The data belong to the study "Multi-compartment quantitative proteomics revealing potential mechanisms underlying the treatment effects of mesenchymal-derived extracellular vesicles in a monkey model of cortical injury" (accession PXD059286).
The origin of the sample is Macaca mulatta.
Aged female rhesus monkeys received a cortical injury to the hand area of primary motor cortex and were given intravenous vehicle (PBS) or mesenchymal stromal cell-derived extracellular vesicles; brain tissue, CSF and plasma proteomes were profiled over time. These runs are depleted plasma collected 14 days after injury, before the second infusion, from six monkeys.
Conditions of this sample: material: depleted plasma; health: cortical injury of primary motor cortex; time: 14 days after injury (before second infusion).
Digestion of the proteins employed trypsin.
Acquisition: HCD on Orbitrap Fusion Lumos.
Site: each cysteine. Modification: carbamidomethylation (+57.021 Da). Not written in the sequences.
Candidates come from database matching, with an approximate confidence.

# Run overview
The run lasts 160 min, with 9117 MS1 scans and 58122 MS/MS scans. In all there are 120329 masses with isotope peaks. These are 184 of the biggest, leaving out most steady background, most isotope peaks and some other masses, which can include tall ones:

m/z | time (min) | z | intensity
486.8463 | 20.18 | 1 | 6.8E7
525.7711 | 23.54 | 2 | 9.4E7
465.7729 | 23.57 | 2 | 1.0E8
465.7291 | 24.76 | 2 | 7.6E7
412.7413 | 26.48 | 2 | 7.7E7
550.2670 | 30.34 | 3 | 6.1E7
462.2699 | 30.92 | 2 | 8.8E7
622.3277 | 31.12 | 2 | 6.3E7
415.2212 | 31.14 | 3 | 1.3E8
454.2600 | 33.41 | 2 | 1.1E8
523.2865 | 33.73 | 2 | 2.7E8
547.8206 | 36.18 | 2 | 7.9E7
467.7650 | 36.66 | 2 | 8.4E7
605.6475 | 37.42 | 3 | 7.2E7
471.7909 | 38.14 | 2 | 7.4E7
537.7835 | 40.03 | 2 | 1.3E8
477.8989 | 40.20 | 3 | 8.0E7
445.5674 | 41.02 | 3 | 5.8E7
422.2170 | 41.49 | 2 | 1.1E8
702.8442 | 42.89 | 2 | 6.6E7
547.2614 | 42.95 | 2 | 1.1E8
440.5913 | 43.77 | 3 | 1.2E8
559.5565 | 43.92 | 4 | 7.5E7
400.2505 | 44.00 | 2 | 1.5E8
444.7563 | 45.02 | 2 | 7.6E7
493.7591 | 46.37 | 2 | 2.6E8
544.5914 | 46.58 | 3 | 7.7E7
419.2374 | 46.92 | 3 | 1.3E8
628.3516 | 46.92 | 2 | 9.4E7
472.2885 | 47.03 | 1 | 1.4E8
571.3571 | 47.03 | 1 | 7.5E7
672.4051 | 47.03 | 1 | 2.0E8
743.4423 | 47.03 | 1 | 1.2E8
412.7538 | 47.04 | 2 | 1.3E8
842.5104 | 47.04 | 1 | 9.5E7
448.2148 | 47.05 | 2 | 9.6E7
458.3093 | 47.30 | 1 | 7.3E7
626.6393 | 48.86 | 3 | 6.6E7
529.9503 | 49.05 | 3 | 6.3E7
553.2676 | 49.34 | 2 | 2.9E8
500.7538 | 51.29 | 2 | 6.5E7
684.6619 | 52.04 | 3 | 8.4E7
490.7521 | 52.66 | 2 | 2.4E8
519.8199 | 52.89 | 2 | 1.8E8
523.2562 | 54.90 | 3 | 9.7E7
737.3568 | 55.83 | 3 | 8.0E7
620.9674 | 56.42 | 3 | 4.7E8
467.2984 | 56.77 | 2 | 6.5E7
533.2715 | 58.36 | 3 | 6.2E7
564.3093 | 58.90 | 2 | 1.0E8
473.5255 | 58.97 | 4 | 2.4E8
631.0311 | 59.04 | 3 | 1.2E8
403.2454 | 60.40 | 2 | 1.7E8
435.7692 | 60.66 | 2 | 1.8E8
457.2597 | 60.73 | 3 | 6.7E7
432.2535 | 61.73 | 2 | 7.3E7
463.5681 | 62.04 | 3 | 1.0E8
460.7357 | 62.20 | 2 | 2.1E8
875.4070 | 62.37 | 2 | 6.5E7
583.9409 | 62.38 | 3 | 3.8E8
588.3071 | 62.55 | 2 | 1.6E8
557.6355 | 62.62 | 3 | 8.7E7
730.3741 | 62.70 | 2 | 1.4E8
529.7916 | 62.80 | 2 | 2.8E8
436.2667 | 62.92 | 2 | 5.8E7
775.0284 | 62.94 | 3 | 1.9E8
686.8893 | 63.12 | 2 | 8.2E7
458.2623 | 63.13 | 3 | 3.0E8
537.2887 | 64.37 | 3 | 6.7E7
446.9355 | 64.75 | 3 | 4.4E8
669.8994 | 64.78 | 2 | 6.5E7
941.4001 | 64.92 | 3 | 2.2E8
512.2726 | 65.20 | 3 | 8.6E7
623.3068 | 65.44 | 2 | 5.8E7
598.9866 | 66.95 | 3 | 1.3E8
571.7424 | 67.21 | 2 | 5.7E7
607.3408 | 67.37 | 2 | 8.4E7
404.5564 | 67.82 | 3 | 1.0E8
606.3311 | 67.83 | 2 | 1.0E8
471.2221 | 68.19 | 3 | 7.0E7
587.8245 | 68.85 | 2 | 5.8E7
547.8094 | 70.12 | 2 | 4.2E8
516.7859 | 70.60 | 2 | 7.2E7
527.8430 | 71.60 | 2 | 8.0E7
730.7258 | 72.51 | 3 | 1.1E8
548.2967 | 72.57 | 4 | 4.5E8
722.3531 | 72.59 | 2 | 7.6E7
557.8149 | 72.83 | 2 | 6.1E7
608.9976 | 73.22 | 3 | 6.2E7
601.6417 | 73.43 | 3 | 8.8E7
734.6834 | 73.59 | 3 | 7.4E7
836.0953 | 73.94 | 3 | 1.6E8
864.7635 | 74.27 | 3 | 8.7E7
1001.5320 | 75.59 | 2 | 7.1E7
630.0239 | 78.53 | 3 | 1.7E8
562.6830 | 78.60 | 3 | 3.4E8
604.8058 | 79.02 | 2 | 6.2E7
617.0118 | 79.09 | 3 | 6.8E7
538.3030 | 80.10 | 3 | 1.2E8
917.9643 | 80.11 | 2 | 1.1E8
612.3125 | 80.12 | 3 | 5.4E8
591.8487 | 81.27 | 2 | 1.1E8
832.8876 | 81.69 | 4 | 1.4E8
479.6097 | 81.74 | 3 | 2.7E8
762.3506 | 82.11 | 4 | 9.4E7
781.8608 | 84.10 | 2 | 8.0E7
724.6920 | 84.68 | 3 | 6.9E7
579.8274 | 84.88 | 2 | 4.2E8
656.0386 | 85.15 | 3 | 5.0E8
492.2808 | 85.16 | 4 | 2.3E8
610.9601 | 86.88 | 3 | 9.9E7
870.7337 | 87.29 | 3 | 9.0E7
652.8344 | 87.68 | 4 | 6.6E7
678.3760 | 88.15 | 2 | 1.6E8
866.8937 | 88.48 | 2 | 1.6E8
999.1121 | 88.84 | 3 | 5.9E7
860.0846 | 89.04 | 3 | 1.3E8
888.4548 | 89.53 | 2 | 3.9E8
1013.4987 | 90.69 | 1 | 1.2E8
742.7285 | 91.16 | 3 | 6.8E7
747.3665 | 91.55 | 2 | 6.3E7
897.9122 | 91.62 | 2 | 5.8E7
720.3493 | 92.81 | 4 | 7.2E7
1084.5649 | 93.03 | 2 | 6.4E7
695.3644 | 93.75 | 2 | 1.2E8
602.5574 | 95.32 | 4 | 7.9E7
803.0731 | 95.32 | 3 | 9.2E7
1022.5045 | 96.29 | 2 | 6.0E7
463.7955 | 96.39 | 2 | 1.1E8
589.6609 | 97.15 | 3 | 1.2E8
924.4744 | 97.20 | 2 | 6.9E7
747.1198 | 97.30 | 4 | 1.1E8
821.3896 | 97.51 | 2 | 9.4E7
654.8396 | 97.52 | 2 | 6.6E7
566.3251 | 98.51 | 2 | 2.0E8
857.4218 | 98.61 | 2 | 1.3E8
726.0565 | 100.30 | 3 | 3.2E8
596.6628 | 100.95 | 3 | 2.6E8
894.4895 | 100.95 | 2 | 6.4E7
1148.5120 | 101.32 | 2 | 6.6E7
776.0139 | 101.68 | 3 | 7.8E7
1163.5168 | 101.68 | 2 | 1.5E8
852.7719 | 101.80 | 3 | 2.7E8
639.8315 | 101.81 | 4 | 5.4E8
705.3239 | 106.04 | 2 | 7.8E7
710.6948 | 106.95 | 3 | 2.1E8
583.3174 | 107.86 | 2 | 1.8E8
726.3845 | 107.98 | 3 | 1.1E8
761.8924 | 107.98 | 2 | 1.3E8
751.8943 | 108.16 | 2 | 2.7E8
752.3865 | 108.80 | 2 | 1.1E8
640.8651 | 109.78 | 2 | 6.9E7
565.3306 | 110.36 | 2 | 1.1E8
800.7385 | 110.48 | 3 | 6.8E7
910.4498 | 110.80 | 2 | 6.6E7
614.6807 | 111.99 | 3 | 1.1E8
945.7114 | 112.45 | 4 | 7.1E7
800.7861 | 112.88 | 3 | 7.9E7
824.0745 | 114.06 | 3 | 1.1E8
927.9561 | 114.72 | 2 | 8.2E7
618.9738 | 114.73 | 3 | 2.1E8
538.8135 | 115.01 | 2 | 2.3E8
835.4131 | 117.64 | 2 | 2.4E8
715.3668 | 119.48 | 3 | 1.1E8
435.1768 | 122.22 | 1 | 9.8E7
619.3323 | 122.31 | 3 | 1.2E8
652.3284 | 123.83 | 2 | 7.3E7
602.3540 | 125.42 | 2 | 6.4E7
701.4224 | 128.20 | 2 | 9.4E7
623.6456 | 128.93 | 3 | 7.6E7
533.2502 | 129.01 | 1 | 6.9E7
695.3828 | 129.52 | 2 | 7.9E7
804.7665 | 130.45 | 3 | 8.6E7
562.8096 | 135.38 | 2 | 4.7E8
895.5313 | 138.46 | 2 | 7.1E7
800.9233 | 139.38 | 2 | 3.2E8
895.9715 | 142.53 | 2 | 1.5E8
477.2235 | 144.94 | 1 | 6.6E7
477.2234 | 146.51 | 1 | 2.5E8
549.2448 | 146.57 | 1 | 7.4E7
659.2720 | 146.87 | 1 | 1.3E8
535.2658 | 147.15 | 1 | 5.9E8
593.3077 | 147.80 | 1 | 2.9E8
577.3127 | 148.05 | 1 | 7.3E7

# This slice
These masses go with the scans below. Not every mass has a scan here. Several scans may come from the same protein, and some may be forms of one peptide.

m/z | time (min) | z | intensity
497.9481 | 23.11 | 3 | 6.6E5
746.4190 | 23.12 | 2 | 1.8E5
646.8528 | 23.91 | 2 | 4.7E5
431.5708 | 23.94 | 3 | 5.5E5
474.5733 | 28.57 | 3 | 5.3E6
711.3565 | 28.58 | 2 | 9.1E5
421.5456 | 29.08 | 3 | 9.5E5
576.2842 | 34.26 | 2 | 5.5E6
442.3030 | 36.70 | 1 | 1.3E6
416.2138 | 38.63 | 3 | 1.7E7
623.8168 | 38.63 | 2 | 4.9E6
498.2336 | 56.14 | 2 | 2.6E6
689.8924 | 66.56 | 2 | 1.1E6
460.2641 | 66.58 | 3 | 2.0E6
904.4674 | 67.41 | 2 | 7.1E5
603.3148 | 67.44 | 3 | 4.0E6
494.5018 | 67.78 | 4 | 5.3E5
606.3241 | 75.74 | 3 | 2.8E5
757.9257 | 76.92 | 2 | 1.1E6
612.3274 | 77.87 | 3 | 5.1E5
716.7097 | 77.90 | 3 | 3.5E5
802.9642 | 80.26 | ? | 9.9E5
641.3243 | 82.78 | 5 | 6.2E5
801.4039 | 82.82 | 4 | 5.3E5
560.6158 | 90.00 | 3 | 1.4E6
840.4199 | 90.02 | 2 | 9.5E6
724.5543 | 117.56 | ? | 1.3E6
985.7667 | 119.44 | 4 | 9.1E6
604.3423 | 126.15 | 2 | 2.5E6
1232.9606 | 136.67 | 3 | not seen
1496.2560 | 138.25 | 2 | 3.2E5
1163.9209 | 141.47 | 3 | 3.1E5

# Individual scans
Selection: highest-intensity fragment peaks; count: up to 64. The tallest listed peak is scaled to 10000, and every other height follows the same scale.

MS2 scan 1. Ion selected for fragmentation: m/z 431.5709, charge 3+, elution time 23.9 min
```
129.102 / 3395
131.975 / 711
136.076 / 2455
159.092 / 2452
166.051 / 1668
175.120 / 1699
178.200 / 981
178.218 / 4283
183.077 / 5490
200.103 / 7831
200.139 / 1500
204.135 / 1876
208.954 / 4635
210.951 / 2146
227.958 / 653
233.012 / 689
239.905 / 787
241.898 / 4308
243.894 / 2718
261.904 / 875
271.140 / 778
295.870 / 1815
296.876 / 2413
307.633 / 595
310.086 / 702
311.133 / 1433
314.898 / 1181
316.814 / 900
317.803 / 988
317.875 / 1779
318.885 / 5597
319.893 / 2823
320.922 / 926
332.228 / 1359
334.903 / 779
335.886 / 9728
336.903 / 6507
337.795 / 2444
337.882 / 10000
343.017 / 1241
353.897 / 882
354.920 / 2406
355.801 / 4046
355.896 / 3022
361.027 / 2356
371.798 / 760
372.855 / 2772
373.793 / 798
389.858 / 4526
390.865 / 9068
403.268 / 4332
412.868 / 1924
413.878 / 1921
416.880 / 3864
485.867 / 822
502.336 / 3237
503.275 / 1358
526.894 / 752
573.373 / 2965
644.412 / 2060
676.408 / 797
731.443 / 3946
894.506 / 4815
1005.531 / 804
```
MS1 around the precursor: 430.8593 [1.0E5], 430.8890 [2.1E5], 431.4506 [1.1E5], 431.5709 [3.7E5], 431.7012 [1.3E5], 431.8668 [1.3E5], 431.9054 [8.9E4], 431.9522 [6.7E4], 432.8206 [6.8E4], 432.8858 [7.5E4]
Assigned peaks:
* 129.102 = y1-H2O
* 136.076 = Imm-Y
* 183.077 = b2-NH3
* 200.103 = b2
* 204.135 = y2
* 271.140 = b3
* 332.228 = y3
* 403.268 = y4
* 502.336 = y5
* 503.275 = y10-NH3++
* 573.373 = y6
* 644.412 = y7
* 731.443 = y8
* 894.506 = y9
* 1005.531 = y10-NH3
Peptide call: AQAQYSAAVAKGK, 0.99
Protein: Inter-alpha-trypsin inhibitor heavy chain 4 (ITIH4, F7GAF7)

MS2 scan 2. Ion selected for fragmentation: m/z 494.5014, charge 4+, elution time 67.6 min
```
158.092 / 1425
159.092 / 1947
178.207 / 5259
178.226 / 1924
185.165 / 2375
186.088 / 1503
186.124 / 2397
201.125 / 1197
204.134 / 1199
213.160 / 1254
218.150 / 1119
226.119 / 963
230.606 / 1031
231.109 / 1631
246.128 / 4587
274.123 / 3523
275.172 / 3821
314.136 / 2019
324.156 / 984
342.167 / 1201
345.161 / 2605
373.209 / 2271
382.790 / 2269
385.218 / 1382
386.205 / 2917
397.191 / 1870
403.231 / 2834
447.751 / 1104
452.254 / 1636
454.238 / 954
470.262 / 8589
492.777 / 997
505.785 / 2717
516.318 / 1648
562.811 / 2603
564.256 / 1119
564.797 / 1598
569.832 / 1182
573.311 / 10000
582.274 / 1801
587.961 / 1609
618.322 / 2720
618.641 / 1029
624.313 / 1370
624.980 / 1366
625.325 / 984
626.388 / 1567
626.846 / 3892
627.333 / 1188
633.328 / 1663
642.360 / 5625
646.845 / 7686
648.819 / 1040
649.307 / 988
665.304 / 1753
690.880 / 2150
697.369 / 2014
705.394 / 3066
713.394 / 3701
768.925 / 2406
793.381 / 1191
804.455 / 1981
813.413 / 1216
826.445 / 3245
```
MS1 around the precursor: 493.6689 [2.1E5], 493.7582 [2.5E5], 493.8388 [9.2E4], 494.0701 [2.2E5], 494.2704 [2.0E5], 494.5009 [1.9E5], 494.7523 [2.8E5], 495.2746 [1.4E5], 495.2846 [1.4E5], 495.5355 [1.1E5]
Assigned peaks:
* 186.124 = a2
* 201.125 = y2-NH3
* 218.150 = y2
* 275.172 = y3
* 385.218 = y4-H2O
* 386.205 = y4-NH3
* 403.231 = y4
* 516.318 = y5
* 564.256 = b6-H2O
* 564.797 = y9-NH3++
* 573.311 = y9++
* 587.961 = y15+++
* 646.845 = y10++
* 648.819 = b11++
* 665.304 = b7-H2O
* 697.369 = y11++
Peptide call: NVHSGSTFFRYYLQGAK, 0.99
Protein: Inter-alpha-trypsin inhibitor heavy chain 4 (ITIH4, F7GAF7)

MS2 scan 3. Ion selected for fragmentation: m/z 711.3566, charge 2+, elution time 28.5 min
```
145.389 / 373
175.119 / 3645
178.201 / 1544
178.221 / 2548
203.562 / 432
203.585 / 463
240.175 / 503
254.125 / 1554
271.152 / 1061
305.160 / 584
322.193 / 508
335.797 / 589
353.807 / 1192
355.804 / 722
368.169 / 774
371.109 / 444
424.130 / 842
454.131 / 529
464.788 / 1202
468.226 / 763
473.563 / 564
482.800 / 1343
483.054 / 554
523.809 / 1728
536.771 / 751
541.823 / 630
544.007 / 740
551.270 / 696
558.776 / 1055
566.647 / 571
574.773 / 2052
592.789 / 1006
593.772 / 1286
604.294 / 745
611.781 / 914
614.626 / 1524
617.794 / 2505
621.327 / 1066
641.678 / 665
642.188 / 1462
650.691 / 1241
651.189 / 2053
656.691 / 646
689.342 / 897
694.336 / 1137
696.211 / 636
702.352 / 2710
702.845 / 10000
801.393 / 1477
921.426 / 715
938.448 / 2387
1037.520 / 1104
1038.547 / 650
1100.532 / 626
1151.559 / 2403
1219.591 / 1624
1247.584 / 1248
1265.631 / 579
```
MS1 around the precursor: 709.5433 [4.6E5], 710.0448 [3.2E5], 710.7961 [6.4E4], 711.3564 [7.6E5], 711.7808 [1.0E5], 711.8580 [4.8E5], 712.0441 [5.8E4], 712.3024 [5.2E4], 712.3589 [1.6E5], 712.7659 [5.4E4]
Assigned peaks:
* 175.119 = y1
* 254.125 = b2-NH3
* 271.152 = b2
* 305.160 = y2-NH3
* 322.193 = y2
* 368.169 = b3-NH3
* 468.226 = b9-H2O++
* 604.294 = b5-NH3
* 621.327 = b5
* 702.352 = parent-H2O++
* 702.845 = parent-NH3++
* 801.393 = y7
* 921.426 = y8-NH3
* 938.448 = y8
* 1037.520 = y9
* 1100.532 = b10
* 1151.559 = y10
* 1219.591 = a11
* 1247.584 = b11
Peptide call: NRNVHSGSTFFR, 0.99
Protein: Inter-alpha-trypsin inhibitor heavy chain 4 (ITIH4, F7GAF7)

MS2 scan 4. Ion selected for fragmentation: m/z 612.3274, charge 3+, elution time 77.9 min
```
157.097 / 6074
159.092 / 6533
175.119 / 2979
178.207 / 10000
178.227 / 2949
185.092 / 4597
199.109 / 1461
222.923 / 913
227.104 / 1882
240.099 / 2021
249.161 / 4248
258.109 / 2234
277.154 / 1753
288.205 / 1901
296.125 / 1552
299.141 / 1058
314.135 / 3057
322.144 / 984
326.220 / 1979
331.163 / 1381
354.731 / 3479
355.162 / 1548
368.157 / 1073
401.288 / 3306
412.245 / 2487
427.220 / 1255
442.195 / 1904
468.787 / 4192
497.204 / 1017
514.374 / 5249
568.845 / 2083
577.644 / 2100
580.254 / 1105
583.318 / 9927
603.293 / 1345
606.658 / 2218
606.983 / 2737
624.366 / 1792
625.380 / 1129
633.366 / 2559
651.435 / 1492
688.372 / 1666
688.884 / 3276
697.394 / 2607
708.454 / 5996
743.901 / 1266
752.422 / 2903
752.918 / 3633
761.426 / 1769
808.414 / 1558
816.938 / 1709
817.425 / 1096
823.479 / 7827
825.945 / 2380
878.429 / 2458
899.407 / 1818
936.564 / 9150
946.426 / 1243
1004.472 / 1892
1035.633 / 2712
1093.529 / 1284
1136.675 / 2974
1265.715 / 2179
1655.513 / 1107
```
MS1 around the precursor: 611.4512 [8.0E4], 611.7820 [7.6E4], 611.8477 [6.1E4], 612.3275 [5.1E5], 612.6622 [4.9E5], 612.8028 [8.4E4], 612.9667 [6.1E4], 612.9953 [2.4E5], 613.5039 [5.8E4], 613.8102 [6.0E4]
Assigned peaks:
* 157.097 = a2
* 175.119 = y1
* 185.092 = b2
* 199.109 = internal-PE-CO
* 227.104 = internal-PE
* 240.099 = internal-EQ-H2O
* 258.109 = internal-EQ
* 288.205 = y2
* 296.125 = b3-H2O
* 314.135 = b3
* 326.220 = y5++
* 354.731 = y6++
* 355.162 = internal-PEQ
* 401.288 = y3
* 412.245 = y7++
* 442.195 = b4
* 468.787 = y8++
* 514.374 = y4
* 568.845 = y10++
* 583.318 = y15+++
* 606.658 = parent-NH3+++
* 624.366 = y11-H2O++
* 633.366 = y11++
* 651.435 = y5
* 688.884 = y12-NH3++
* 697.394 = y12++
* 708.454 = y6
* 752.422 = y13-H2O++
* 752.918 = y13-NH3++
* 761.426 = y13++
* 816.938 = y14-H2O++
* 817.425 = y14-NH3++
* 823.479 = y7
* 825.945 = y14++
* 899.407 = b8
* 936.564 = y8
* 1035.633 = y9
* 1136.675 = y10
* 1265.715 = y11
Peptide call: SPEQQETVLDGHLIIR, 0.99
Protein: Inter-alpha-trypsin inhibitor heavy chain 4 (ITIH4, F7GAF7)

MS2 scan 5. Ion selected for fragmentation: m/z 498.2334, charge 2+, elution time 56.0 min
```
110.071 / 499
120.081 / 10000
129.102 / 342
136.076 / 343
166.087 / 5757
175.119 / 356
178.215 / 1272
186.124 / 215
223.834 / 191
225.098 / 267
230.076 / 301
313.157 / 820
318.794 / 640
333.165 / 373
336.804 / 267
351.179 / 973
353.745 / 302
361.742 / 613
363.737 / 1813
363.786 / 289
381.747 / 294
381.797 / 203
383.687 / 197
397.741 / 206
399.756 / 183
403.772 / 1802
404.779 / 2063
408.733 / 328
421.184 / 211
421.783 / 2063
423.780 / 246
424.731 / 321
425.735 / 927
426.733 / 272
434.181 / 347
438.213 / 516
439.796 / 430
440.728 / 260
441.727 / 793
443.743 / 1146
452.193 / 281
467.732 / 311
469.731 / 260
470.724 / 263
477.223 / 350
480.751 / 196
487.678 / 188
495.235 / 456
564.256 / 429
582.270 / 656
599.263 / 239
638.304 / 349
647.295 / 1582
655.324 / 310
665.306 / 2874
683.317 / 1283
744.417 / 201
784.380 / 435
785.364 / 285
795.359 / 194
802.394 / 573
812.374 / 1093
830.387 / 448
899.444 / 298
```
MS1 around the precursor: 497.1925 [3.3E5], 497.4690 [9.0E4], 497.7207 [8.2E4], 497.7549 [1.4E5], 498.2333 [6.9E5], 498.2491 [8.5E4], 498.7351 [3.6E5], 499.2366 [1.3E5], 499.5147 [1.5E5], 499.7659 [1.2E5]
Assigned peaks:
* 110.071 = Imm-H
* 120.081 = Imm-F
* 166.087 = y1
* 186.124 = a2
* 225.098 = internal-HS
* 313.157 = y2
* 351.179 = b3
* 421.184 = b4-NH3
* 438.213 = b4
* 477.223 = b5-H2O
* 495.235 = b5
* 564.256 = b6-H2O
* 582.270 = b6
* 655.324 = a7
* 665.306 = b7-H2O
* 683.317 = b7
* 802.394 = a8
* 812.374 = b8-H2O
* 830.387 = b8
Peptide call: NVHSGSTFF, 0.99
Protein: Inter-alpha-trypsin inhibitor heavy chain 4 (ITIH4, F7GAF7)

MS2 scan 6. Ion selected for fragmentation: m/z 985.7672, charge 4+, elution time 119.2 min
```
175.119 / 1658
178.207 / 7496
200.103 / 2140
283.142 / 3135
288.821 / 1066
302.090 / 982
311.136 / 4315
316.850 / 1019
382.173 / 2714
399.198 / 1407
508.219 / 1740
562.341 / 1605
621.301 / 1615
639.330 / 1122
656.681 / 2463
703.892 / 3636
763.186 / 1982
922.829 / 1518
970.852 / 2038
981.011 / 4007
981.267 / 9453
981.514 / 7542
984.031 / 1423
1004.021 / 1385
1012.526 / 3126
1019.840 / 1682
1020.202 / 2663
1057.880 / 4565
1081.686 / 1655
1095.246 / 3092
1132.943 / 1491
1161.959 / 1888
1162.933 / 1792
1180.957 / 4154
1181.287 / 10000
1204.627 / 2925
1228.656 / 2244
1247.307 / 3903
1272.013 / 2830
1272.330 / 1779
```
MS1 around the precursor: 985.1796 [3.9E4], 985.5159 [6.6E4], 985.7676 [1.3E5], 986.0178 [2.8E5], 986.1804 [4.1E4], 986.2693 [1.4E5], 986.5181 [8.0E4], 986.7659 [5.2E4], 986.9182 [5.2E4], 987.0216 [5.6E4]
Assigned peaks:
* 175.119 = y1
* 200.103 = b2
* 311.136 = b4-NH3
* 382.173 = b5-NH3
* 399.198 = b5
* 562.341 = y9++
* 703.892 = y12++
* 981.011 = parent-H2O++++
* 981.267 = parent-NH3++++
* 981.514 = parent-NH3++++ iso1
* 984.031 = y18++
* 1004.021 = y19-NH3++
* 1012.526 = y19++
* 1095.246 = y32+++
* 1132.943 = y33+++
* 1161.959 = y34+++
* 1180.957 = y35+++
* 1181.287 = y35+++ iso1
* 1204.627 = y36+++
* 1247.307 = y38+++
Peptide call: QAGAAGSLLNFGSGVLSSGQLGPPGPPDAPDRAALHPFRR via the M+1 peak, 0.90
Protein: Inter-alpha-trypsin inhibitor heavy chain 4 (ITIH4, F7GAF7)

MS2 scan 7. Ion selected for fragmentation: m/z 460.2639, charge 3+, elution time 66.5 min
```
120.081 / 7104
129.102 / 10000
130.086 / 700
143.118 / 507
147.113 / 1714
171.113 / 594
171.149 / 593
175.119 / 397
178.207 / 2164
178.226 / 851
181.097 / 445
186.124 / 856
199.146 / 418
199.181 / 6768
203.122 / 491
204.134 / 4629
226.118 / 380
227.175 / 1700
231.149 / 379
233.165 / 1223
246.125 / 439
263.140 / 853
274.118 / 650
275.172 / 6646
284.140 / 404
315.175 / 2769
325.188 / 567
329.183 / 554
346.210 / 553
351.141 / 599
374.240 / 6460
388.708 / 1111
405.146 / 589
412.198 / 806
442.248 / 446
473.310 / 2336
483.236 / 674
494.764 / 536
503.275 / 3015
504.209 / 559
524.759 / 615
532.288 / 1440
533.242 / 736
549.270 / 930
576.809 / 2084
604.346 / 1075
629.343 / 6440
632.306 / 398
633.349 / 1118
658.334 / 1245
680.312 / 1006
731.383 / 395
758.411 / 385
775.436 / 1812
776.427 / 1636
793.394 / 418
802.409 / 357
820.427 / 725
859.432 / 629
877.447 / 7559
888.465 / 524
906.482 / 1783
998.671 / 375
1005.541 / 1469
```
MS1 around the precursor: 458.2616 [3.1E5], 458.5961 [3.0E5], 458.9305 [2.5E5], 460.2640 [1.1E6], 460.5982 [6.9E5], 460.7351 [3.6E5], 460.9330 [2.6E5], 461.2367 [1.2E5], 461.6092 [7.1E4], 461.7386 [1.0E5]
Assigned peaks:
* 120.081 = Imm-F
* 129.102 = y1-H2O
* 130.086 = y1-NH3
* 143.118 = internal-VA-CO
* 147.113 = y1
* 171.113 = internal-VA
* 171.149 = internal-VV-CO
* 186.124 = y2-H2O
* 199.146 = internal-VV
* 199.181 = a2
* 204.134 = y2
* 227.175 = b2
* 275.172 = y3
* 374.240 = b3
* 405.146 = internal-GSEM
* 473.310 = y5
* 494.764 = b9-NH3++
* 503.275 = b9++
* 576.809 = y11++
* 604.346 = y6
* 633.349 = y12++
* 758.411 = b7-NH3
* 775.436 = b7
* 802.409 = y8-H2O
* 820.427 = y8
* 859.432 = y9-H2O
* 877.447 = y9
* 888.465 = b8-H2O
* 906.482 = b8
* 1005.541 = b9
Peptide call: LLFKGSEMVVAGK, 0.99
Protein: Inter-alpha-trypsin inhibitor heavy chain 4 (ITIH4, F7GAF7)

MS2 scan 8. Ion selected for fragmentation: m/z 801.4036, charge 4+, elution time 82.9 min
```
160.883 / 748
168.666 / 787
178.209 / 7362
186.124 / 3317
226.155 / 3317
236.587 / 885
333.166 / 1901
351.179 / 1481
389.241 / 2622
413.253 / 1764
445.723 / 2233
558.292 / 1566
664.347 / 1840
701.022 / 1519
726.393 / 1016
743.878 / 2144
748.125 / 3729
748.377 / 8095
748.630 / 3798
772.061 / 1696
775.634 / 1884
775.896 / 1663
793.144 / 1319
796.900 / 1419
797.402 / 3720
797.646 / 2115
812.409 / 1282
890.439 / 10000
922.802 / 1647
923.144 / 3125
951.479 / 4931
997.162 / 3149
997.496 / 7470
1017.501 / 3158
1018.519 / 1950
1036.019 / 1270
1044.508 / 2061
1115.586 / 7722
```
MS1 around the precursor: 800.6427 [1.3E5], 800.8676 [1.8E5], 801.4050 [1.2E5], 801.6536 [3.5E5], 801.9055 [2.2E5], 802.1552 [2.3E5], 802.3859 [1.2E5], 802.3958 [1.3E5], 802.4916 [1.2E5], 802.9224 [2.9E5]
Assigned peaks:
* 186.124 = a2
* 333.166 = b3-H2O
* 351.179 = b3
* 445.723 = y8++
* 558.292 = y10++
* 664.347 = y6
* 748.125 = y26++++
* 748.377 = y26++++ iso1
* 748.630 = y26++++ iso2
* 796.900 = parent-H2O++++
* 890.439 = y8
* 951.479 = y25+++
* 997.162 = y26+++
* 997.496 = y26+++ iso1
* 1018.519 = y9
* 1044.508 = b18++
* 1115.586 = y10
Peptide call: NVHSGSTFFRYYLQGAKMPKPEASFSPR, 0.60
Protein: Inter-alpha-trypsin inhibitor heavy chain 4 (ITIH4, F7GAF7), if the peptide is right

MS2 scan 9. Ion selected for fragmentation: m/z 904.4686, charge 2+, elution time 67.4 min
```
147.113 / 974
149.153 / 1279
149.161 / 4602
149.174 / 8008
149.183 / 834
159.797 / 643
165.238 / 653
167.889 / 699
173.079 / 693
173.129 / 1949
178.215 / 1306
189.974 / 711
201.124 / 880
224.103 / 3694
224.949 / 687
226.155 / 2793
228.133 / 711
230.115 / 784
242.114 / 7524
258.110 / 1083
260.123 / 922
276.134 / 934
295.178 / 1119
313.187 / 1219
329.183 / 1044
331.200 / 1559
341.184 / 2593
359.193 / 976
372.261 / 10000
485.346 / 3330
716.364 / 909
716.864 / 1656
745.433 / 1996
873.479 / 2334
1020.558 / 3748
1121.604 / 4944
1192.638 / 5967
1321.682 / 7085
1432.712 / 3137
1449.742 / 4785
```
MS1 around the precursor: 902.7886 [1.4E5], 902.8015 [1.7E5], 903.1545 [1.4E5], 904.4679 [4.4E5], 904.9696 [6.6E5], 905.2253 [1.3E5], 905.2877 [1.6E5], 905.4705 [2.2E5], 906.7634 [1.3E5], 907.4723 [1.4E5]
Assigned peaks:
* 147.113 = y1
* 173.129 = internal-TV-CO
* 201.124 = internal-TV
* 226.155 = internal-PK
* 228.133 = internal-VQ
* 230.115 = internal-QE-CO
* 242.114 = b3-H2O
* 258.110 = internal-QE
* 260.123 = b3
* 276.134 = internal-FQ
* 329.183 = internal-TVQ
* 331.200 = a4
* 341.184 = b4-H2O
* 359.193 = b4
* 372.261 = y3
* 485.346 = y4
* 716.364 = y12-H2O++
* 716.864 = y12-NH3++
* 745.433 = y6
* 873.479 = y7
* 1020.558 = y8
* 1121.604 = y9
* 1192.638 = y10
* 1321.682 = y11
* 1432.712 = y12-NH3
* 1449.742 = y12
Peptide call: ASTVQEATFQMELPKK, 0.99
Protein: Inter-alpha-trypsin inhibitor heavy chain 4 (ITIH4, F7GAF7)

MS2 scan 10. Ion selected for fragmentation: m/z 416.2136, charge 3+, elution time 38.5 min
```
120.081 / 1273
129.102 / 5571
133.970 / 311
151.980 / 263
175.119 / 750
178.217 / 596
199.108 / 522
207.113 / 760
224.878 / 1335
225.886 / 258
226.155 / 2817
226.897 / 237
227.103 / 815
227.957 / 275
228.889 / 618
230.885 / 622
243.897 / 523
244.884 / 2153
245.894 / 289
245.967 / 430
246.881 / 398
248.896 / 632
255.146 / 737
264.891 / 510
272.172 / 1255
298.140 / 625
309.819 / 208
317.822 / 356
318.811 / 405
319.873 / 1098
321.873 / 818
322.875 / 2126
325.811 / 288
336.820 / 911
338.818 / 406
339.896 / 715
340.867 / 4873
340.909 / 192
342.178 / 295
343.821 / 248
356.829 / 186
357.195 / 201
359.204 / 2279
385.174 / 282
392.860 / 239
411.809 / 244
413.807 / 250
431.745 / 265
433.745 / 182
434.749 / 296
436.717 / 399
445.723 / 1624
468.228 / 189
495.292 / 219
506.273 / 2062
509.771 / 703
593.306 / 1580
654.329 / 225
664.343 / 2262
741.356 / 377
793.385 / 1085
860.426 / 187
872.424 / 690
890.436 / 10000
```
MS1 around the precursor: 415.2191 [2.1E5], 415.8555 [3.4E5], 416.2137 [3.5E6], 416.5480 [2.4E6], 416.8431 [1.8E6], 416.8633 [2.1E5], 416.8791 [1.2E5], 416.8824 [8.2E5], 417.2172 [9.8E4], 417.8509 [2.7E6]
Assigned peaks:
* 120.081 = Imm-F
* 175.119 = y1
* 199.108 = internal-PE-CO
* 226.155 = internal-PK
* 227.103 = internal-PE
* 255.146 = y2-NH3
* 272.172 = y2
* 298.140 = internal-PEA
* 342.178 = y3-NH3
* 357.195 = b3
* 359.204 = y3
* 385.174 = internal-PEAS
* 436.717 = y8-H2O++
* 445.723 = y8++
* 506.273 = y4
* 509.771 = y9++
* 593.306 = y5
* 654.329 = b6
* 664.343 = y6
* 741.356 = b7
* 793.385 = y7
* 872.424 = y8-H2O
* 890.436 = y8
Peptide call: MPKPEASFSPR, 0.99
Protein: Inter-alpha-trypsin inhibitor heavy chain 4 (ITIH4, F7GAF7)

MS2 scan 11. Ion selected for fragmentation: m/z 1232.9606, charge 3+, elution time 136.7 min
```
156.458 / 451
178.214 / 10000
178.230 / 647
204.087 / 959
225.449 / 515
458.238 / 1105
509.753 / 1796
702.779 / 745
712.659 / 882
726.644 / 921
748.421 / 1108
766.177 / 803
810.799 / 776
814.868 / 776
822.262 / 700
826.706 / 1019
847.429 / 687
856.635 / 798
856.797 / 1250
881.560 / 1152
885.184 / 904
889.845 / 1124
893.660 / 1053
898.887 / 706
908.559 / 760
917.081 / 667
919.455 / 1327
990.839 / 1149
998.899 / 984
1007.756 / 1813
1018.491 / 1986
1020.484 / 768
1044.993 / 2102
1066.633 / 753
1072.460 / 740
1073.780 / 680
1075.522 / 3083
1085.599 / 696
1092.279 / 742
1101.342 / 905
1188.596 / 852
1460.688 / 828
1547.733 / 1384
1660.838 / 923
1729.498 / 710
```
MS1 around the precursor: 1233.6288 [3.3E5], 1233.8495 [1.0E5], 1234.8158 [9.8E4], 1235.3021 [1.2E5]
Assigned peaks:
* 458.238 = y4
* 509.753 = y10++
* 1018.491 = y10
* 1075.522 = y11
* 1188.596 = y12
* 1460.688 = y15
* 1547.733 = y16
* 1660.838 = y17
Peptide call: TASVNFSKAGAAGSLLNFGSGVLSSGQLGPPGPPDAPDR, 0.60
Protein: a variant or close relative of Inter-alpha-trypsin inhibitor heavy chain 4 (ITIH4, F7GAF7), if the peptide is right

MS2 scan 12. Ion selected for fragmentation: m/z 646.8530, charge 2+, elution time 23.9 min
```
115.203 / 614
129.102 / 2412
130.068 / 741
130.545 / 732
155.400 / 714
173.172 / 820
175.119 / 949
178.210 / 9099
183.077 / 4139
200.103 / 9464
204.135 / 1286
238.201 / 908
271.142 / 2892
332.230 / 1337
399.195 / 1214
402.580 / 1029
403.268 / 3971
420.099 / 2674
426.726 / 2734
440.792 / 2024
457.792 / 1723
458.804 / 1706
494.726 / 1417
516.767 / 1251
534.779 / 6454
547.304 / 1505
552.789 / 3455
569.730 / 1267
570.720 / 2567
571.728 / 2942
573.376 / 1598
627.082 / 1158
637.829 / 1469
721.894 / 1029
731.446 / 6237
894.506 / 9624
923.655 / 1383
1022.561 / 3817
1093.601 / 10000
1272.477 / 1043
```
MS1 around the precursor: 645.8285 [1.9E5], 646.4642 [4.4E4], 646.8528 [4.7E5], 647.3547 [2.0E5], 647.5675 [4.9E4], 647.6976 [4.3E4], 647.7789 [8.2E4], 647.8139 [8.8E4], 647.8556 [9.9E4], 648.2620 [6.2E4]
Same neutral mass as scan 1, in a different charge state and at about the same time. Shared peaks include scan 1's b2, b3, y2, y3, y4, y6, y8 and y9.
Assigned peaks:
* 129.102 = y1-H2O
* 183.077 = b2-NH3
* 200.103 = b2
* 204.135 = y2
* 271.142 = b3
* 332.230 = y3
* 399.195 = b4
* 403.268 = y4
* 547.304 = y11++
* 573.376 = y6
* 731.446 = y8
* 894.506 = y9
* 1022.561 = y10
* 1093.601 = y11
Peptide call: AQAQYSAAVAKGK, 0.99
Protein: Inter-alpha-trypsin inhibitor heavy chain 4 (ITIH4, F7GAF7)

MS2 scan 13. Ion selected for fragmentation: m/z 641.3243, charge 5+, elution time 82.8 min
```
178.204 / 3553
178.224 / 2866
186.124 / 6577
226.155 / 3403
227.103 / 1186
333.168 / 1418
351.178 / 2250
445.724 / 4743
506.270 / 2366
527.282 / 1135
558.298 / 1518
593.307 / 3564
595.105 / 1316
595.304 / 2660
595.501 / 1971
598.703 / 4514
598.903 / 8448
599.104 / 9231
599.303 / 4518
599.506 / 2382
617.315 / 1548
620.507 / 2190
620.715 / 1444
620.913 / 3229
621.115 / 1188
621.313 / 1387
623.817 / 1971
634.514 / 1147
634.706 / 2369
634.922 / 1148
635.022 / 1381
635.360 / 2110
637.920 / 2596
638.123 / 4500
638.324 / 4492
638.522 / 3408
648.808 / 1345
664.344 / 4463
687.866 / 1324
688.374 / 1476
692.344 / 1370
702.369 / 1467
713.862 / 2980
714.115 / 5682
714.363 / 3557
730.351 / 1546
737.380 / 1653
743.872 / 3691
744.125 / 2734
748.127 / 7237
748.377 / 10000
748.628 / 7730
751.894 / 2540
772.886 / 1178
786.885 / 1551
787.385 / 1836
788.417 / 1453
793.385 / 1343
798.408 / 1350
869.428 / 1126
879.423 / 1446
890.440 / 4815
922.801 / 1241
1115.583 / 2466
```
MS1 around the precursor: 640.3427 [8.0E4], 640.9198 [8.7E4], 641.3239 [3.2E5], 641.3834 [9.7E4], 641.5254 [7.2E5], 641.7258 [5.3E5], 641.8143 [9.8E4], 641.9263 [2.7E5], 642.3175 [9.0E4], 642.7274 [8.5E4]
Compared with scan 10, this peptide measures about 1955.97 Da heavier. The peaks in common include that scan's y4, y5, y6, y7, y8 and y8++.
Assigned peaks:
* 186.124 = a2
* 333.168 = b3-H2O
* 351.178 = b3
* 445.724 = y8++
* 506.270 = y4
* 558.298 = y10++
* 593.307 = y5
* 598.703 = y26^5
* 598.903 = y26^5 iso1
* 599.104 = y26^5 iso2
* 599.303 = y26^5 iso3
* 623.817 = y11++
* 637.920 = parent-NH3^5
* 638.123 = parent-NH3^5 iso1
* 638.324 = parent-NH3^5 iso2
* 638.522 = parent-NH3^5 iso3
* 648.808 = b11++
* 664.344 = y6
* 687.866 = y12++
* 730.351 = b12++
* 751.894 = y14++
* 786.885 = b13++
* 787.385 = b13++ iso1
* 793.385 = y7
* 879.423 = b15++
* 890.440 = y8
* 1115.583 = y10
Peptide call: NVHSGSTFFRYYLQGAKMPKPEASFSPR, 0.99
Protein: Inter-alpha-trypsin inhibitor heavy chain 4 (ITIH4, F7GAF7)

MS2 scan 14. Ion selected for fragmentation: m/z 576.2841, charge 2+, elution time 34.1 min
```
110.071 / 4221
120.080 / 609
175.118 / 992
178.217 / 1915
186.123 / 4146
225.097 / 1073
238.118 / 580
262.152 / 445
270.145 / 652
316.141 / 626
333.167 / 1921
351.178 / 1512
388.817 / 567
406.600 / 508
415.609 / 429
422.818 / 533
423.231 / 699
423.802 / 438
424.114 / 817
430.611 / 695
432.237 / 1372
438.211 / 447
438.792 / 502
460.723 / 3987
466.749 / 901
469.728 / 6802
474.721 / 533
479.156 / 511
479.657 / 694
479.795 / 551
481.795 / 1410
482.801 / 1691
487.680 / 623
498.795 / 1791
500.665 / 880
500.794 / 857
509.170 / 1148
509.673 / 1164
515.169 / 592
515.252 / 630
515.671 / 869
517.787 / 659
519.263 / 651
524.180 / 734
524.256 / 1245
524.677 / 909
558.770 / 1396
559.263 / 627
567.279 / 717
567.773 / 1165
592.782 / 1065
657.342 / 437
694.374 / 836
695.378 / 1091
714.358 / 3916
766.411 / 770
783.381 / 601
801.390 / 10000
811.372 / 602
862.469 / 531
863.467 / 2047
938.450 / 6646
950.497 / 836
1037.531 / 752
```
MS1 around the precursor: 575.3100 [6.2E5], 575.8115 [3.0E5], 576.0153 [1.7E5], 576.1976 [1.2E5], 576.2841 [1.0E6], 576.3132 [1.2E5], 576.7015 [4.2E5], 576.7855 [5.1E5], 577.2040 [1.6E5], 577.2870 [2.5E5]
Relative to scan 3, the neutral mass is about 270.14 Da lighter. The peaks in common include scan 3's y1, y7 and y8. Shifted by that mass: scan 3's b5 to 351.178 (b3 here).
Assigned peaks:
* 110.071 = Imm-H
* 120.080 = Imm-F
* 175.118 = y1
* 186.123 = a2
* 225.097 = internal-HS
* 333.167 = b3-H2O
* 351.178 = b3
* 438.211 = b4
* 460.723 = y8-H2O++
* 469.728 = y8++
* 519.263 = y9++
* 567.279 = parent-H2O++
* 567.773 = parent-NH3++
* 657.342 = y5
* 714.358 = y6
* 783.381 = y7-H2O
* 801.390 = y7
* 938.450 = y8
Peptide call: NVHSGSTFFR, 0.99
Protein: Inter-alpha-trypsin inhibitor heavy chain 4 (ITIH4, F7GAF7)

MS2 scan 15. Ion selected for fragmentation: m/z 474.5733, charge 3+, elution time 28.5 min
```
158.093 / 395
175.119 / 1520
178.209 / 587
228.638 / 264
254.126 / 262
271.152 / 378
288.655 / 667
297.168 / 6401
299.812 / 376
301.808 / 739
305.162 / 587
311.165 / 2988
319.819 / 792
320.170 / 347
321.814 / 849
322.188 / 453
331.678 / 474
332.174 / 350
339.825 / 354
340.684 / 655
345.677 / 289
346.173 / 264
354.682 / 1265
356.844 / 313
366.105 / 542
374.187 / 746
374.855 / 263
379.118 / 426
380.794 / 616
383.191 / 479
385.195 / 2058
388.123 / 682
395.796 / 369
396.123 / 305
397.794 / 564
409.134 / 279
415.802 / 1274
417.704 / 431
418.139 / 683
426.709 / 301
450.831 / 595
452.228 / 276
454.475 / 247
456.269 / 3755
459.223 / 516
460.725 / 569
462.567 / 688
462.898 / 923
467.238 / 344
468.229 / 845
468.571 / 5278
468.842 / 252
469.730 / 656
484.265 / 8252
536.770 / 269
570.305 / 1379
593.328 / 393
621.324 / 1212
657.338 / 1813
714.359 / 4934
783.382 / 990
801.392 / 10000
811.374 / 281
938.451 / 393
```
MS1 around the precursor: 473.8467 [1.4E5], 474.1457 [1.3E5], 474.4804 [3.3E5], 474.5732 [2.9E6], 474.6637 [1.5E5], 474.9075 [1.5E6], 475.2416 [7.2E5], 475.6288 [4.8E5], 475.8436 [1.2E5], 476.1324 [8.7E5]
Same neutral mass as scan 3, in a different charge state and at about the same time. The peaks in common include that scan's b2, b5, y1, y2, y7 and y8.
Assigned peaks:
* 158.093 = y1-NH3
* 175.119 = y1
* 254.126 = b2-NH3
* 271.152 = b2
* 305.162 = y2-NH3
* 311.165 = b5++
* 320.170 = y5-H2O++
* 322.188 = y2
* 345.677 = b6-H2O++
* 354.682 = b6++
* 374.187 = b7-H2O++
* 383.191 = b7++
* 385.195 = b3
* 417.704 = b8-H2O++
* 426.709 = b8++
* 452.228 = y3-NH3
* 456.269 = a4
* 460.725 = y8-H2O++
* 467.238 = b4-NH3
* 468.229 = b9-H2O++
* 468.571 = parent-H2O+++
* 469.730 = y8++
* 484.265 = b4
* 570.305 = y4
* 593.328 = a5
* 621.324 = b5
* 657.338 = y5
* 714.359 = y6
* 783.382 = y7-H2O
* 801.392 = y7
* 938.451 = y8
Peptide call: NRNVHSGSTFFR, 0.99
Protein: Inter-alpha-trypsin inhibitor heavy chain 4 (ITIH4, F7GAF7)

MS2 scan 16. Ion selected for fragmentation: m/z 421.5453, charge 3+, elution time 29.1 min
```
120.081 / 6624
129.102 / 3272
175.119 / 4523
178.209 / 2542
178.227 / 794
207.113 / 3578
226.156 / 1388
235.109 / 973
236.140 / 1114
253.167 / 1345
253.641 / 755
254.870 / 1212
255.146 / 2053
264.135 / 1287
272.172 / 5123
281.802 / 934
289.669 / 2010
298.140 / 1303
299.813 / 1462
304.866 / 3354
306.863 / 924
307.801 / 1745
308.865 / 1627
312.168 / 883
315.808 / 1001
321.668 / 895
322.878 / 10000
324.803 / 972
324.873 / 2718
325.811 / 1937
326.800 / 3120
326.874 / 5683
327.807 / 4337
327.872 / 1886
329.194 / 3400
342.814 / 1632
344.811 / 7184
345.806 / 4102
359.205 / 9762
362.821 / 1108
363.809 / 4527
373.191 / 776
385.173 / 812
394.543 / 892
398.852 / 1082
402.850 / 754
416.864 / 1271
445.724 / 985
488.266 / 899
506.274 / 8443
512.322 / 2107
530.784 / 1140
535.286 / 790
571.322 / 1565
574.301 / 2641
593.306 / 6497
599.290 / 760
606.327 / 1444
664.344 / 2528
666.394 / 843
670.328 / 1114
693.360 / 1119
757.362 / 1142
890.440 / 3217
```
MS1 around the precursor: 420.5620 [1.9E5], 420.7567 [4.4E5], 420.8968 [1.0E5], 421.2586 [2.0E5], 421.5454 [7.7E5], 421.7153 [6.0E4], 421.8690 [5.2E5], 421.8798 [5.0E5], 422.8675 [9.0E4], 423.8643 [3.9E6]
Compared with scan 10, the neutral mass is about 16.00 Da heavier. Recurring here: scan 10's y1, y2, y3, y4, y5, y6, y8 and y8++. Moved by the same mass: scan 10's b3 to 373.191, b6 to 670.328, b7 to 757.362.
Assigned peaks:
* 120.081 = Imm-F
* 175.119 = y1
* 253.641 = y4++
* 255.146 = y2-NH3
* 272.172 = y2
* 298.140 = internal-PEA
* 359.205 = y3
* 373.191 = b3
* 385.173 = internal-PEAS
* 445.724 = y8++
* 488.266 = y4-H2O
* 506.274 = y4
* 535.286 = b5-CH4SO
* 593.306 = y5
* 599.290 = b5
* 606.327 = b6-CH4SO
* 664.344 = y6
* 670.328 = b6
* 693.360 = b7-CH4SO
* 757.362 = b7
* 890.440 = y8
Peptide call: M(+15.99)PKPEASFSPR, 0.99
Protein: Inter-alpha-trypsin inhibitor heavy chain 4 (ITIH4, F7GAF7)

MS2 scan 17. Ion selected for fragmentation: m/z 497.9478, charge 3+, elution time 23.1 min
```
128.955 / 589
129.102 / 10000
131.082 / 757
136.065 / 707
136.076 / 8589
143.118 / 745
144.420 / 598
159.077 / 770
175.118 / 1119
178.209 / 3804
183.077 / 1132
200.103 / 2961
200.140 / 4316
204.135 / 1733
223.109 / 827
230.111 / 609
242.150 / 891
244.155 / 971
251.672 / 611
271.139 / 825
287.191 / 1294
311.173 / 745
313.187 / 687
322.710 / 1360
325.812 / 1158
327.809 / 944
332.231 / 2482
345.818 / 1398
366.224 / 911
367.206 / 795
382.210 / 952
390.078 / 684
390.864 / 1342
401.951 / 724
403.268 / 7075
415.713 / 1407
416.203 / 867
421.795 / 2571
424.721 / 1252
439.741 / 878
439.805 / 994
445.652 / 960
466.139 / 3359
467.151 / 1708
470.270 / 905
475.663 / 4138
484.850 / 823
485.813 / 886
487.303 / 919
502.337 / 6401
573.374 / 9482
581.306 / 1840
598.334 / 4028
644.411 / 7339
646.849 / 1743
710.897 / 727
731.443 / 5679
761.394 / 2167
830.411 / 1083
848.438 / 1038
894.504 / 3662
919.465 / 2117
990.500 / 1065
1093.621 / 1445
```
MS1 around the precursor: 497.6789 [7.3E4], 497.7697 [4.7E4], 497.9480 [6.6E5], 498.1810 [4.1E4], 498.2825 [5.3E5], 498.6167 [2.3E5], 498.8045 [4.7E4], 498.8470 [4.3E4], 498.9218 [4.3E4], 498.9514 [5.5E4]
Relative to scan 12, the neutral mass is about 199.13 Da heavier. The peaks in common include that scan's y2, y3, y4, y6, y8 and y9. Moved by the same mass: that scan's b3 to 470.270 (b5 here), b4 to 598.334 (b6 here).
Assigned peaks:
* 129.102 = y1-H2O
* 131.082 = internal-SA-CO
* 136.076 = Imm-Y
* 159.077 = internal-SA
* 200.103 = internal-AQ
* 200.140 = b2
* 204.135 = y2
* 242.150 = internal-AAV
* 251.672 = y5++
* 271.139 = internal-AQA
* 287.191 = y6++
* 313.187 = internal-AAVA
* 322.710 = y7++
* 332.231 = y3
* 366.224 = y8++
* 382.210 = b4-NH3
* 403.268 = y4
* 415.713 = b8-H2O++
* 416.203 = b8-NH3++
* 424.721 = b8++
* 470.270 = b5
* 502.337 = y5
* 573.374 = y6
* 581.306 = b6-NH3
* 598.334 = b6
* 644.411 = y7
* 646.849 = y13++
* 710.897 = y14++
* 731.443 = y8
* 761.394 = b7
* 830.411 = b8-H2O
* 848.438 = b8
* 894.504 = y9
* 919.465 = b9
* 990.500 = b10
Peptide call: AKAQAQYSAAVAKGK, 0.99
Protein: Inter-alpha-trypsin inhibitor heavy chain 4 (ITIH4, F7GAF7)

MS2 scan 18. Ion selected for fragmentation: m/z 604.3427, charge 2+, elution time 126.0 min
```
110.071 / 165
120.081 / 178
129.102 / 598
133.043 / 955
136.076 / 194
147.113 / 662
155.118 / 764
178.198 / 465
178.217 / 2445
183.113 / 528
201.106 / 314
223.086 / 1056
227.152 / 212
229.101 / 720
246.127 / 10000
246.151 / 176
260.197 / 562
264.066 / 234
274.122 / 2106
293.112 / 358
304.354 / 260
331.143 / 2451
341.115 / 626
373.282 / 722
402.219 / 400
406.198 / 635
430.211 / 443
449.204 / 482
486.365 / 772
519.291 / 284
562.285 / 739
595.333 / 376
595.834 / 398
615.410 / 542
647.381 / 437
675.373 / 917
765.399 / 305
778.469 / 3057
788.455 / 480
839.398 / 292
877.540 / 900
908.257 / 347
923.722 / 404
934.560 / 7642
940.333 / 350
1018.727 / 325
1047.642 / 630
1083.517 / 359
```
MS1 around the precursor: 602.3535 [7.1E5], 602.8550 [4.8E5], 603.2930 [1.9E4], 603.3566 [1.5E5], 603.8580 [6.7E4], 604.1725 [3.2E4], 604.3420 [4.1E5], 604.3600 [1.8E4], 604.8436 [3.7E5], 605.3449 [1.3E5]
Assigned peaks:
* 129.102 = y1-H2O
* 133.043 = a1
* 136.076 = Imm-Y
* 147.113 = y1
* 246.127 = a2
* 260.197 = y2
* 274.122 = b2
* 293.112 = internal-YE
* 331.143 = b3
* 373.282 = y3
* 402.219 = a4
* 406.198 = internal-YEL
* 430.211 = b4
* 449.204 = internal-GVYE
* 486.365 = y4
* 595.333 = parent-H2O++
* 595.834 = parent-NH3++
* 615.410 = y5
* 778.469 = y6
* 877.540 = y7
* 934.560 = y8
* 1047.642 = y9
Peptide call: CLGVYELLLK, 0.99
Protein: Inter-alpha-trypsin inhibitor heavy chain 4 (ITIH4, F7GAF7)

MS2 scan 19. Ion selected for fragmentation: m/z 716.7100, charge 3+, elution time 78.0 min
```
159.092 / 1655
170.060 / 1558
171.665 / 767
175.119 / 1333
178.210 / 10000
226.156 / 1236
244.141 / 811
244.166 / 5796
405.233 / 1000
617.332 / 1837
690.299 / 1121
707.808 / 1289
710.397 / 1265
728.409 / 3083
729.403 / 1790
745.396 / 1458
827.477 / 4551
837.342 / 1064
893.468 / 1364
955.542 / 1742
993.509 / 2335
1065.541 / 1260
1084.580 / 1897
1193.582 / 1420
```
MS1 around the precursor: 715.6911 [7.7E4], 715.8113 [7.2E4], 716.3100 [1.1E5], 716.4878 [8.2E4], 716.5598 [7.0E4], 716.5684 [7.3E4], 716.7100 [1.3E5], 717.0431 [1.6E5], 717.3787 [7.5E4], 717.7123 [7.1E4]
Assigned peaks:
* 226.156 = y2-H2O
* 244.166 = y2
* 405.233 = b8-H2O++
* 617.332 = y5
* 710.397 = b7-H2O
* 728.409 = b7
* 745.396 = y6
* 827.477 = b8
* 955.542 = b9
* 993.509 = y8
* 1084.580 = b10
* 1193.582 = y10
Peptide call: VVNRASTVQEATFQMELPK, 0.90
Protein: Inter-alpha-trypsin inhibitor heavy chain 4 (ITIH4, F7GAF7)

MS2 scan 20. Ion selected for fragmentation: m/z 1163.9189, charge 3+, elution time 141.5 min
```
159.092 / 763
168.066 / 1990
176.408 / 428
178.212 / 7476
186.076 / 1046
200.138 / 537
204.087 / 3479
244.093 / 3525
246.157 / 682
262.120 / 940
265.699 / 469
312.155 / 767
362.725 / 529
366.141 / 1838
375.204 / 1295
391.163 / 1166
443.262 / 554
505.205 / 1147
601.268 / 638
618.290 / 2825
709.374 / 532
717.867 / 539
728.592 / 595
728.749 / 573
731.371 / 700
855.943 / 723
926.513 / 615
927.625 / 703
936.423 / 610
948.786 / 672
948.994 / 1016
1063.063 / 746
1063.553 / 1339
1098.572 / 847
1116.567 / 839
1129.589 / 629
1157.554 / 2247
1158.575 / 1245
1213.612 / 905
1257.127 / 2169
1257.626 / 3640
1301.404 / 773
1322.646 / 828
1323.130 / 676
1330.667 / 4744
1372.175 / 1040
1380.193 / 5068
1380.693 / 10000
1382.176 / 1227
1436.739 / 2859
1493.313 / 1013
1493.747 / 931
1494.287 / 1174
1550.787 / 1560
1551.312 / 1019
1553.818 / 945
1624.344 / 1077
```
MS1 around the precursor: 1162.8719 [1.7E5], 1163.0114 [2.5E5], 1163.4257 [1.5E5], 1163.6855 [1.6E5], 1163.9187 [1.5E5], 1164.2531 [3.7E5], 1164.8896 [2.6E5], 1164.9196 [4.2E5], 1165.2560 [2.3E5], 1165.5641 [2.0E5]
Assigned peaks:
* 159.092 = Imm-W
* 244.093 = b2
* 246.157 = y2
* 375.204 = y3
* 391.163 = b3
* 505.205 = b4
* 601.268 = b5-NH3
* 618.290 = b5
* 731.371 = b6
* 1063.063 = y19++
* 1098.572 = y20++
* 1157.554 = y11
* 1158.575 = b20-NH3++
* 1213.612 = y22++
* 1257.127 = y23++
* 1257.626 = y23++ iso1
* 1330.667 = y24++
* 1380.193 = y25++
* 1380.693 = y25++ iso1
* 1436.739 = y26++
* 1553.818 = y15
Peptide call: DQFNLIVFSTEATQWRPSLVPASAENVNEAR, 0.90
Protein: Inter-alpha-trypsin inhibitor heavy chain 4 (ITIH4, F7GAF7)

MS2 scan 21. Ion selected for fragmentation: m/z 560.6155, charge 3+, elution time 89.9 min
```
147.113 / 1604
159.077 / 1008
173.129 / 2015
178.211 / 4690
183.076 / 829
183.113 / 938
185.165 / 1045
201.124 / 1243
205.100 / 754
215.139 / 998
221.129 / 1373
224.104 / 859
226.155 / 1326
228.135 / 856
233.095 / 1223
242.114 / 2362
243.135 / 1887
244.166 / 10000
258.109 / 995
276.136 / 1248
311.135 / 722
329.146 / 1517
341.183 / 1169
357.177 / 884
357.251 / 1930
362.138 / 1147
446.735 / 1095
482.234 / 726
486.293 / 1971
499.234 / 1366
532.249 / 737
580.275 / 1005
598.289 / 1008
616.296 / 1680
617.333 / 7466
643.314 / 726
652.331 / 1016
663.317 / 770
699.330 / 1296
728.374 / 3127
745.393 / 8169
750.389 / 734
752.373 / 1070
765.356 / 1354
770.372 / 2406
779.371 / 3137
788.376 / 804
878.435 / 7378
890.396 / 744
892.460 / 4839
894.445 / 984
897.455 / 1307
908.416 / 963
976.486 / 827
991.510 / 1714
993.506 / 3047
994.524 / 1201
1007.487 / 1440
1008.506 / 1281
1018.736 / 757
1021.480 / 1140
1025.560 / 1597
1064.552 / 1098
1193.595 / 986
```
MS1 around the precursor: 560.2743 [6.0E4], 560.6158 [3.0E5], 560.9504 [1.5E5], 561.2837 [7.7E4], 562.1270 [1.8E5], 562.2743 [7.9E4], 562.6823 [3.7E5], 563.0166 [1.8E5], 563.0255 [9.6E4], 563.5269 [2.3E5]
Relative to scan 9, the neutral mass is about 128.10 Da lighter. Shared peaks include scan 9's y1. Moved by the same mass: that scan's y3 to 244.166 (y2 here), y4 to 357.251 (y3 here), y6 to 617.333 (y5 here), y7 to 745.393 (y6 here), y8 to 892.460 (y7 here).
Assigned peaks:
* 147.113 = y1
* 159.077 = b2
* 173.129 = internal-TV-CO
* 183.113 = internal-TV-H2O
* 201.124 = internal-TV
* 215.139 = internal-EL-CO
* 226.155 = y2-H2O
* 228.135 = internal-VQ
* 242.114 = b3-H2O
* 243.135 = internal-EL
* 244.166 = y2
* 258.109 = internal-QE
* 276.136 = internal-FQ
* 311.135 = internal-QEA-H2O
* 329.146 = internal-QEA
* 341.183 = b4-H2O
* 357.177 = internal-VQE
* 357.251 = y3
* 446.735 = y7++
* 486.293 = y4
* 598.289 = b6-H2O
* 616.296 = b6
* 617.333 = y5
* 652.331 = y11-H2O++
* 728.374 = y6-NH3
* 745.393 = y6
* 752.373 = y13-H2O++
* 770.372 = b8-H2O
* 788.376 = b8
* 892.460 = y7
* 976.486 = y8-NH3
* 993.506 = y8
* 1064.552 = y9
* 1193.595 = y10
Peptide call: ASTVQEATFQMELPK, 0.99
Protein: Inter-alpha-trypsin inhibitor heavy chain 4 (ITIH4, F7GAF7)

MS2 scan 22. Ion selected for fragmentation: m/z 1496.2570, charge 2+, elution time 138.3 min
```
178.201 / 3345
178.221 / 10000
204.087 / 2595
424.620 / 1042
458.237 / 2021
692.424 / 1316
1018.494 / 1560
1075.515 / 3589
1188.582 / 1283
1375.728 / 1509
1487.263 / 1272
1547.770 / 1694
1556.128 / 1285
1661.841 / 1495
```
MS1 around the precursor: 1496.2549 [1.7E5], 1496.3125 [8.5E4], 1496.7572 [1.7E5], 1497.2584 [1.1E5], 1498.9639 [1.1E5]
Assigned peaks:
* 458.237 = y4
* 1018.494 = y10
* 1075.515 = y11
* 1188.582 = y12
* 1487.263 = parent-NH3++
* 1547.770 = y16
Peptide call: QAGAAGSLLNFGSGVLSSGQLGPPGPPDAPDR via the M+1 peak, 0.60
Protein: Inter-alpha-trypsin inhibitor heavy chain 4 (ITIH4, F7GAF7), if the peptide is right

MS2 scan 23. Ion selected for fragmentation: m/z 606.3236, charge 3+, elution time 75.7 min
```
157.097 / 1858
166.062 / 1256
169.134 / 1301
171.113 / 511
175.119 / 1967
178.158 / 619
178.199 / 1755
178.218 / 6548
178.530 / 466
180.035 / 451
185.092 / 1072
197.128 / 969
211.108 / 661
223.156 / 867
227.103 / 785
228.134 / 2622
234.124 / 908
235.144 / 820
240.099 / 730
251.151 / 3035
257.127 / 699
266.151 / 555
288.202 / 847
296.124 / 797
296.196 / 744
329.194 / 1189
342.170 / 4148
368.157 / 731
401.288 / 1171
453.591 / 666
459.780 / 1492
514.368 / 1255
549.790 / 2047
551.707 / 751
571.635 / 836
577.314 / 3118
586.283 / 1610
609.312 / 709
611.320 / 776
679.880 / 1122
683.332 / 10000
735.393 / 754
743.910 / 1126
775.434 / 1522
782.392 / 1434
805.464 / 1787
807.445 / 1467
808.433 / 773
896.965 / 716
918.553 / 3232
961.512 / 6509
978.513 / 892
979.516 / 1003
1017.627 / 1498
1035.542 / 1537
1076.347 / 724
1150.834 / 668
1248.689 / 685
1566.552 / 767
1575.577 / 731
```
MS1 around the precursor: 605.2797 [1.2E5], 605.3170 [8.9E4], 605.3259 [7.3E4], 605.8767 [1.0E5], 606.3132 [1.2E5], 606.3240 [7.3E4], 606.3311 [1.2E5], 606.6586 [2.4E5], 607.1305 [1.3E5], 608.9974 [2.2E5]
Compared with scan 4, the neutral mass is about 18.01 Da lighter. Shared peaks include scan 4's b2, y1, y2, y3 and y4. Shifted by that mass, divided by the ion's charge: that scan's y7 to 805.464, y8 to 918.553, y8++ to 459.780, y9 to 1017.627, y15+++ to 577.314.
Assigned peaks:
* 157.097 = a2
* 175.119 = y1
* 185.092 = b2
* 288.202 = y2
* 296.124 = b3-H2O
* 401.288 = y3
* 459.780 = y8++
* 514.368 = y4
* 577.314 = y15+++
* 679.880 = y12-NH3++
* 743.910 = y13-NH3++
* 805.464 = y7
* 808.433 = y14-NH3++
* 918.553 = y8
* 1017.627 = y9
Peptide call: SPEQQETVLD(-18.01)GHLIIR, 0.85
Protein: Inter-alpha-trypsin inhibitor heavy chain 4 (ITIH4, F7GAF7)

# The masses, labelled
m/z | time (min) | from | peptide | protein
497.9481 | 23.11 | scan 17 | AKAQAQYSAAVAKGK | ITIH4
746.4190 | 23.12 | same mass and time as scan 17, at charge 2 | AKAQAQYSAAVAKGK | ITIH4
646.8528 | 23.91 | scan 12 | AQAQYSAAVAKGK | ITIH4
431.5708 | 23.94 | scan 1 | AQAQYSAAVAKGK | ITIH4
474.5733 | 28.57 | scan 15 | NRNVHSGSTFFR | ITIH4
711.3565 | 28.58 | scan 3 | NRNVHSGSTFFR | ITIH4
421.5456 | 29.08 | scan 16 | M(+15.99)PKPEASFSPR | ITIH4
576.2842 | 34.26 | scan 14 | NVHSGSTFFR | ITIH4
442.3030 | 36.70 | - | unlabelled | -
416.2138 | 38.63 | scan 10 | MPKPEASFSPR | ITIH4
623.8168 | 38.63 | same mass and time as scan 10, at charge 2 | MPKPEASFSPR | ITIH4
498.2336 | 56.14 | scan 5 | NVHSGSTFF | ITIH4
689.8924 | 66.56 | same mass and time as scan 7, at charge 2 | LLFKGSEMVVAGK | ITIH4
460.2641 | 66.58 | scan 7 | LLFKGSEMVVAGK | ITIH4
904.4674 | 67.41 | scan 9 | ASTVQEATFQMELPKK | ITIH4
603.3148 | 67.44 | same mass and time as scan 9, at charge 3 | ASTVQEATFQMELPKK | ITIH4
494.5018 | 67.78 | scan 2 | NVHSGSTFFRYYLQGAK | ITIH4
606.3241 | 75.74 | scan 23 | SPEQQETVLD(-18.01)GHLIIR | ITIH4
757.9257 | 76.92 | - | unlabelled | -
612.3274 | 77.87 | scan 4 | SPEQQETVLDGHLIIR | ITIH4
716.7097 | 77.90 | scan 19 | VVNRASTVQEATFQMELPK | ITIH4
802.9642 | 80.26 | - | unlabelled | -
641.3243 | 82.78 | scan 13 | NVHSGSTFFRYYLQGAKMPKPEASFSPR | ITIH4
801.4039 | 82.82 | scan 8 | NVHSGSTFFRYYLQGAKMPKPEASFSPR (uncertain) | ITIH4, if the peptide is right
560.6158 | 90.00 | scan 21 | ASTVQEATFQMELPK | ITIH4
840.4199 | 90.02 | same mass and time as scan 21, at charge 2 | ASTVQEATFQMELPK | ITIH4
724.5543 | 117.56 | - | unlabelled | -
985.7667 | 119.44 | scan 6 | QAGAAGSLLNFGSGVLSSGQLGPPGPPDAPDRAALHPFRR via the M+1 peak | ITIH4
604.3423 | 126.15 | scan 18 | CLGVYELLLK | ITIH4
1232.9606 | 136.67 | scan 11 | TASVNFSKAGAAGSLLNFGSGVLSSGQLGPPGPPDAPDR (uncertain) | a variant or close relative of ITIH4, if the peptide is right
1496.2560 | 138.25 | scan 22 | QAGAAGSLLNFGSGVLSSGQLGPPGPPDAPDR via the M+1 peak (uncertain) | ITIH4, if the peptide is right
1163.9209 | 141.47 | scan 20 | DQFNLIVFSTEATQWRPSLVPASAENVNEAR | ITIH4

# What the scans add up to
- Scans 1, 2, 3, 4, 5, 6, 7, 9, 10, 12, 13, 14, 15, 16, 17, 18, 19, 20, 21 and 23: 16 peptides of Inter-alpha-trypsin inhibitor heavy chain 4 (ITIH4, F7GAF7). These scans cover residues 57-76, 99-113, 153-162, 225-240, 308-338, 484-496, 615-644 and 650-689 of its 926 residues. Scans 8, 11 and 22 may belong here too.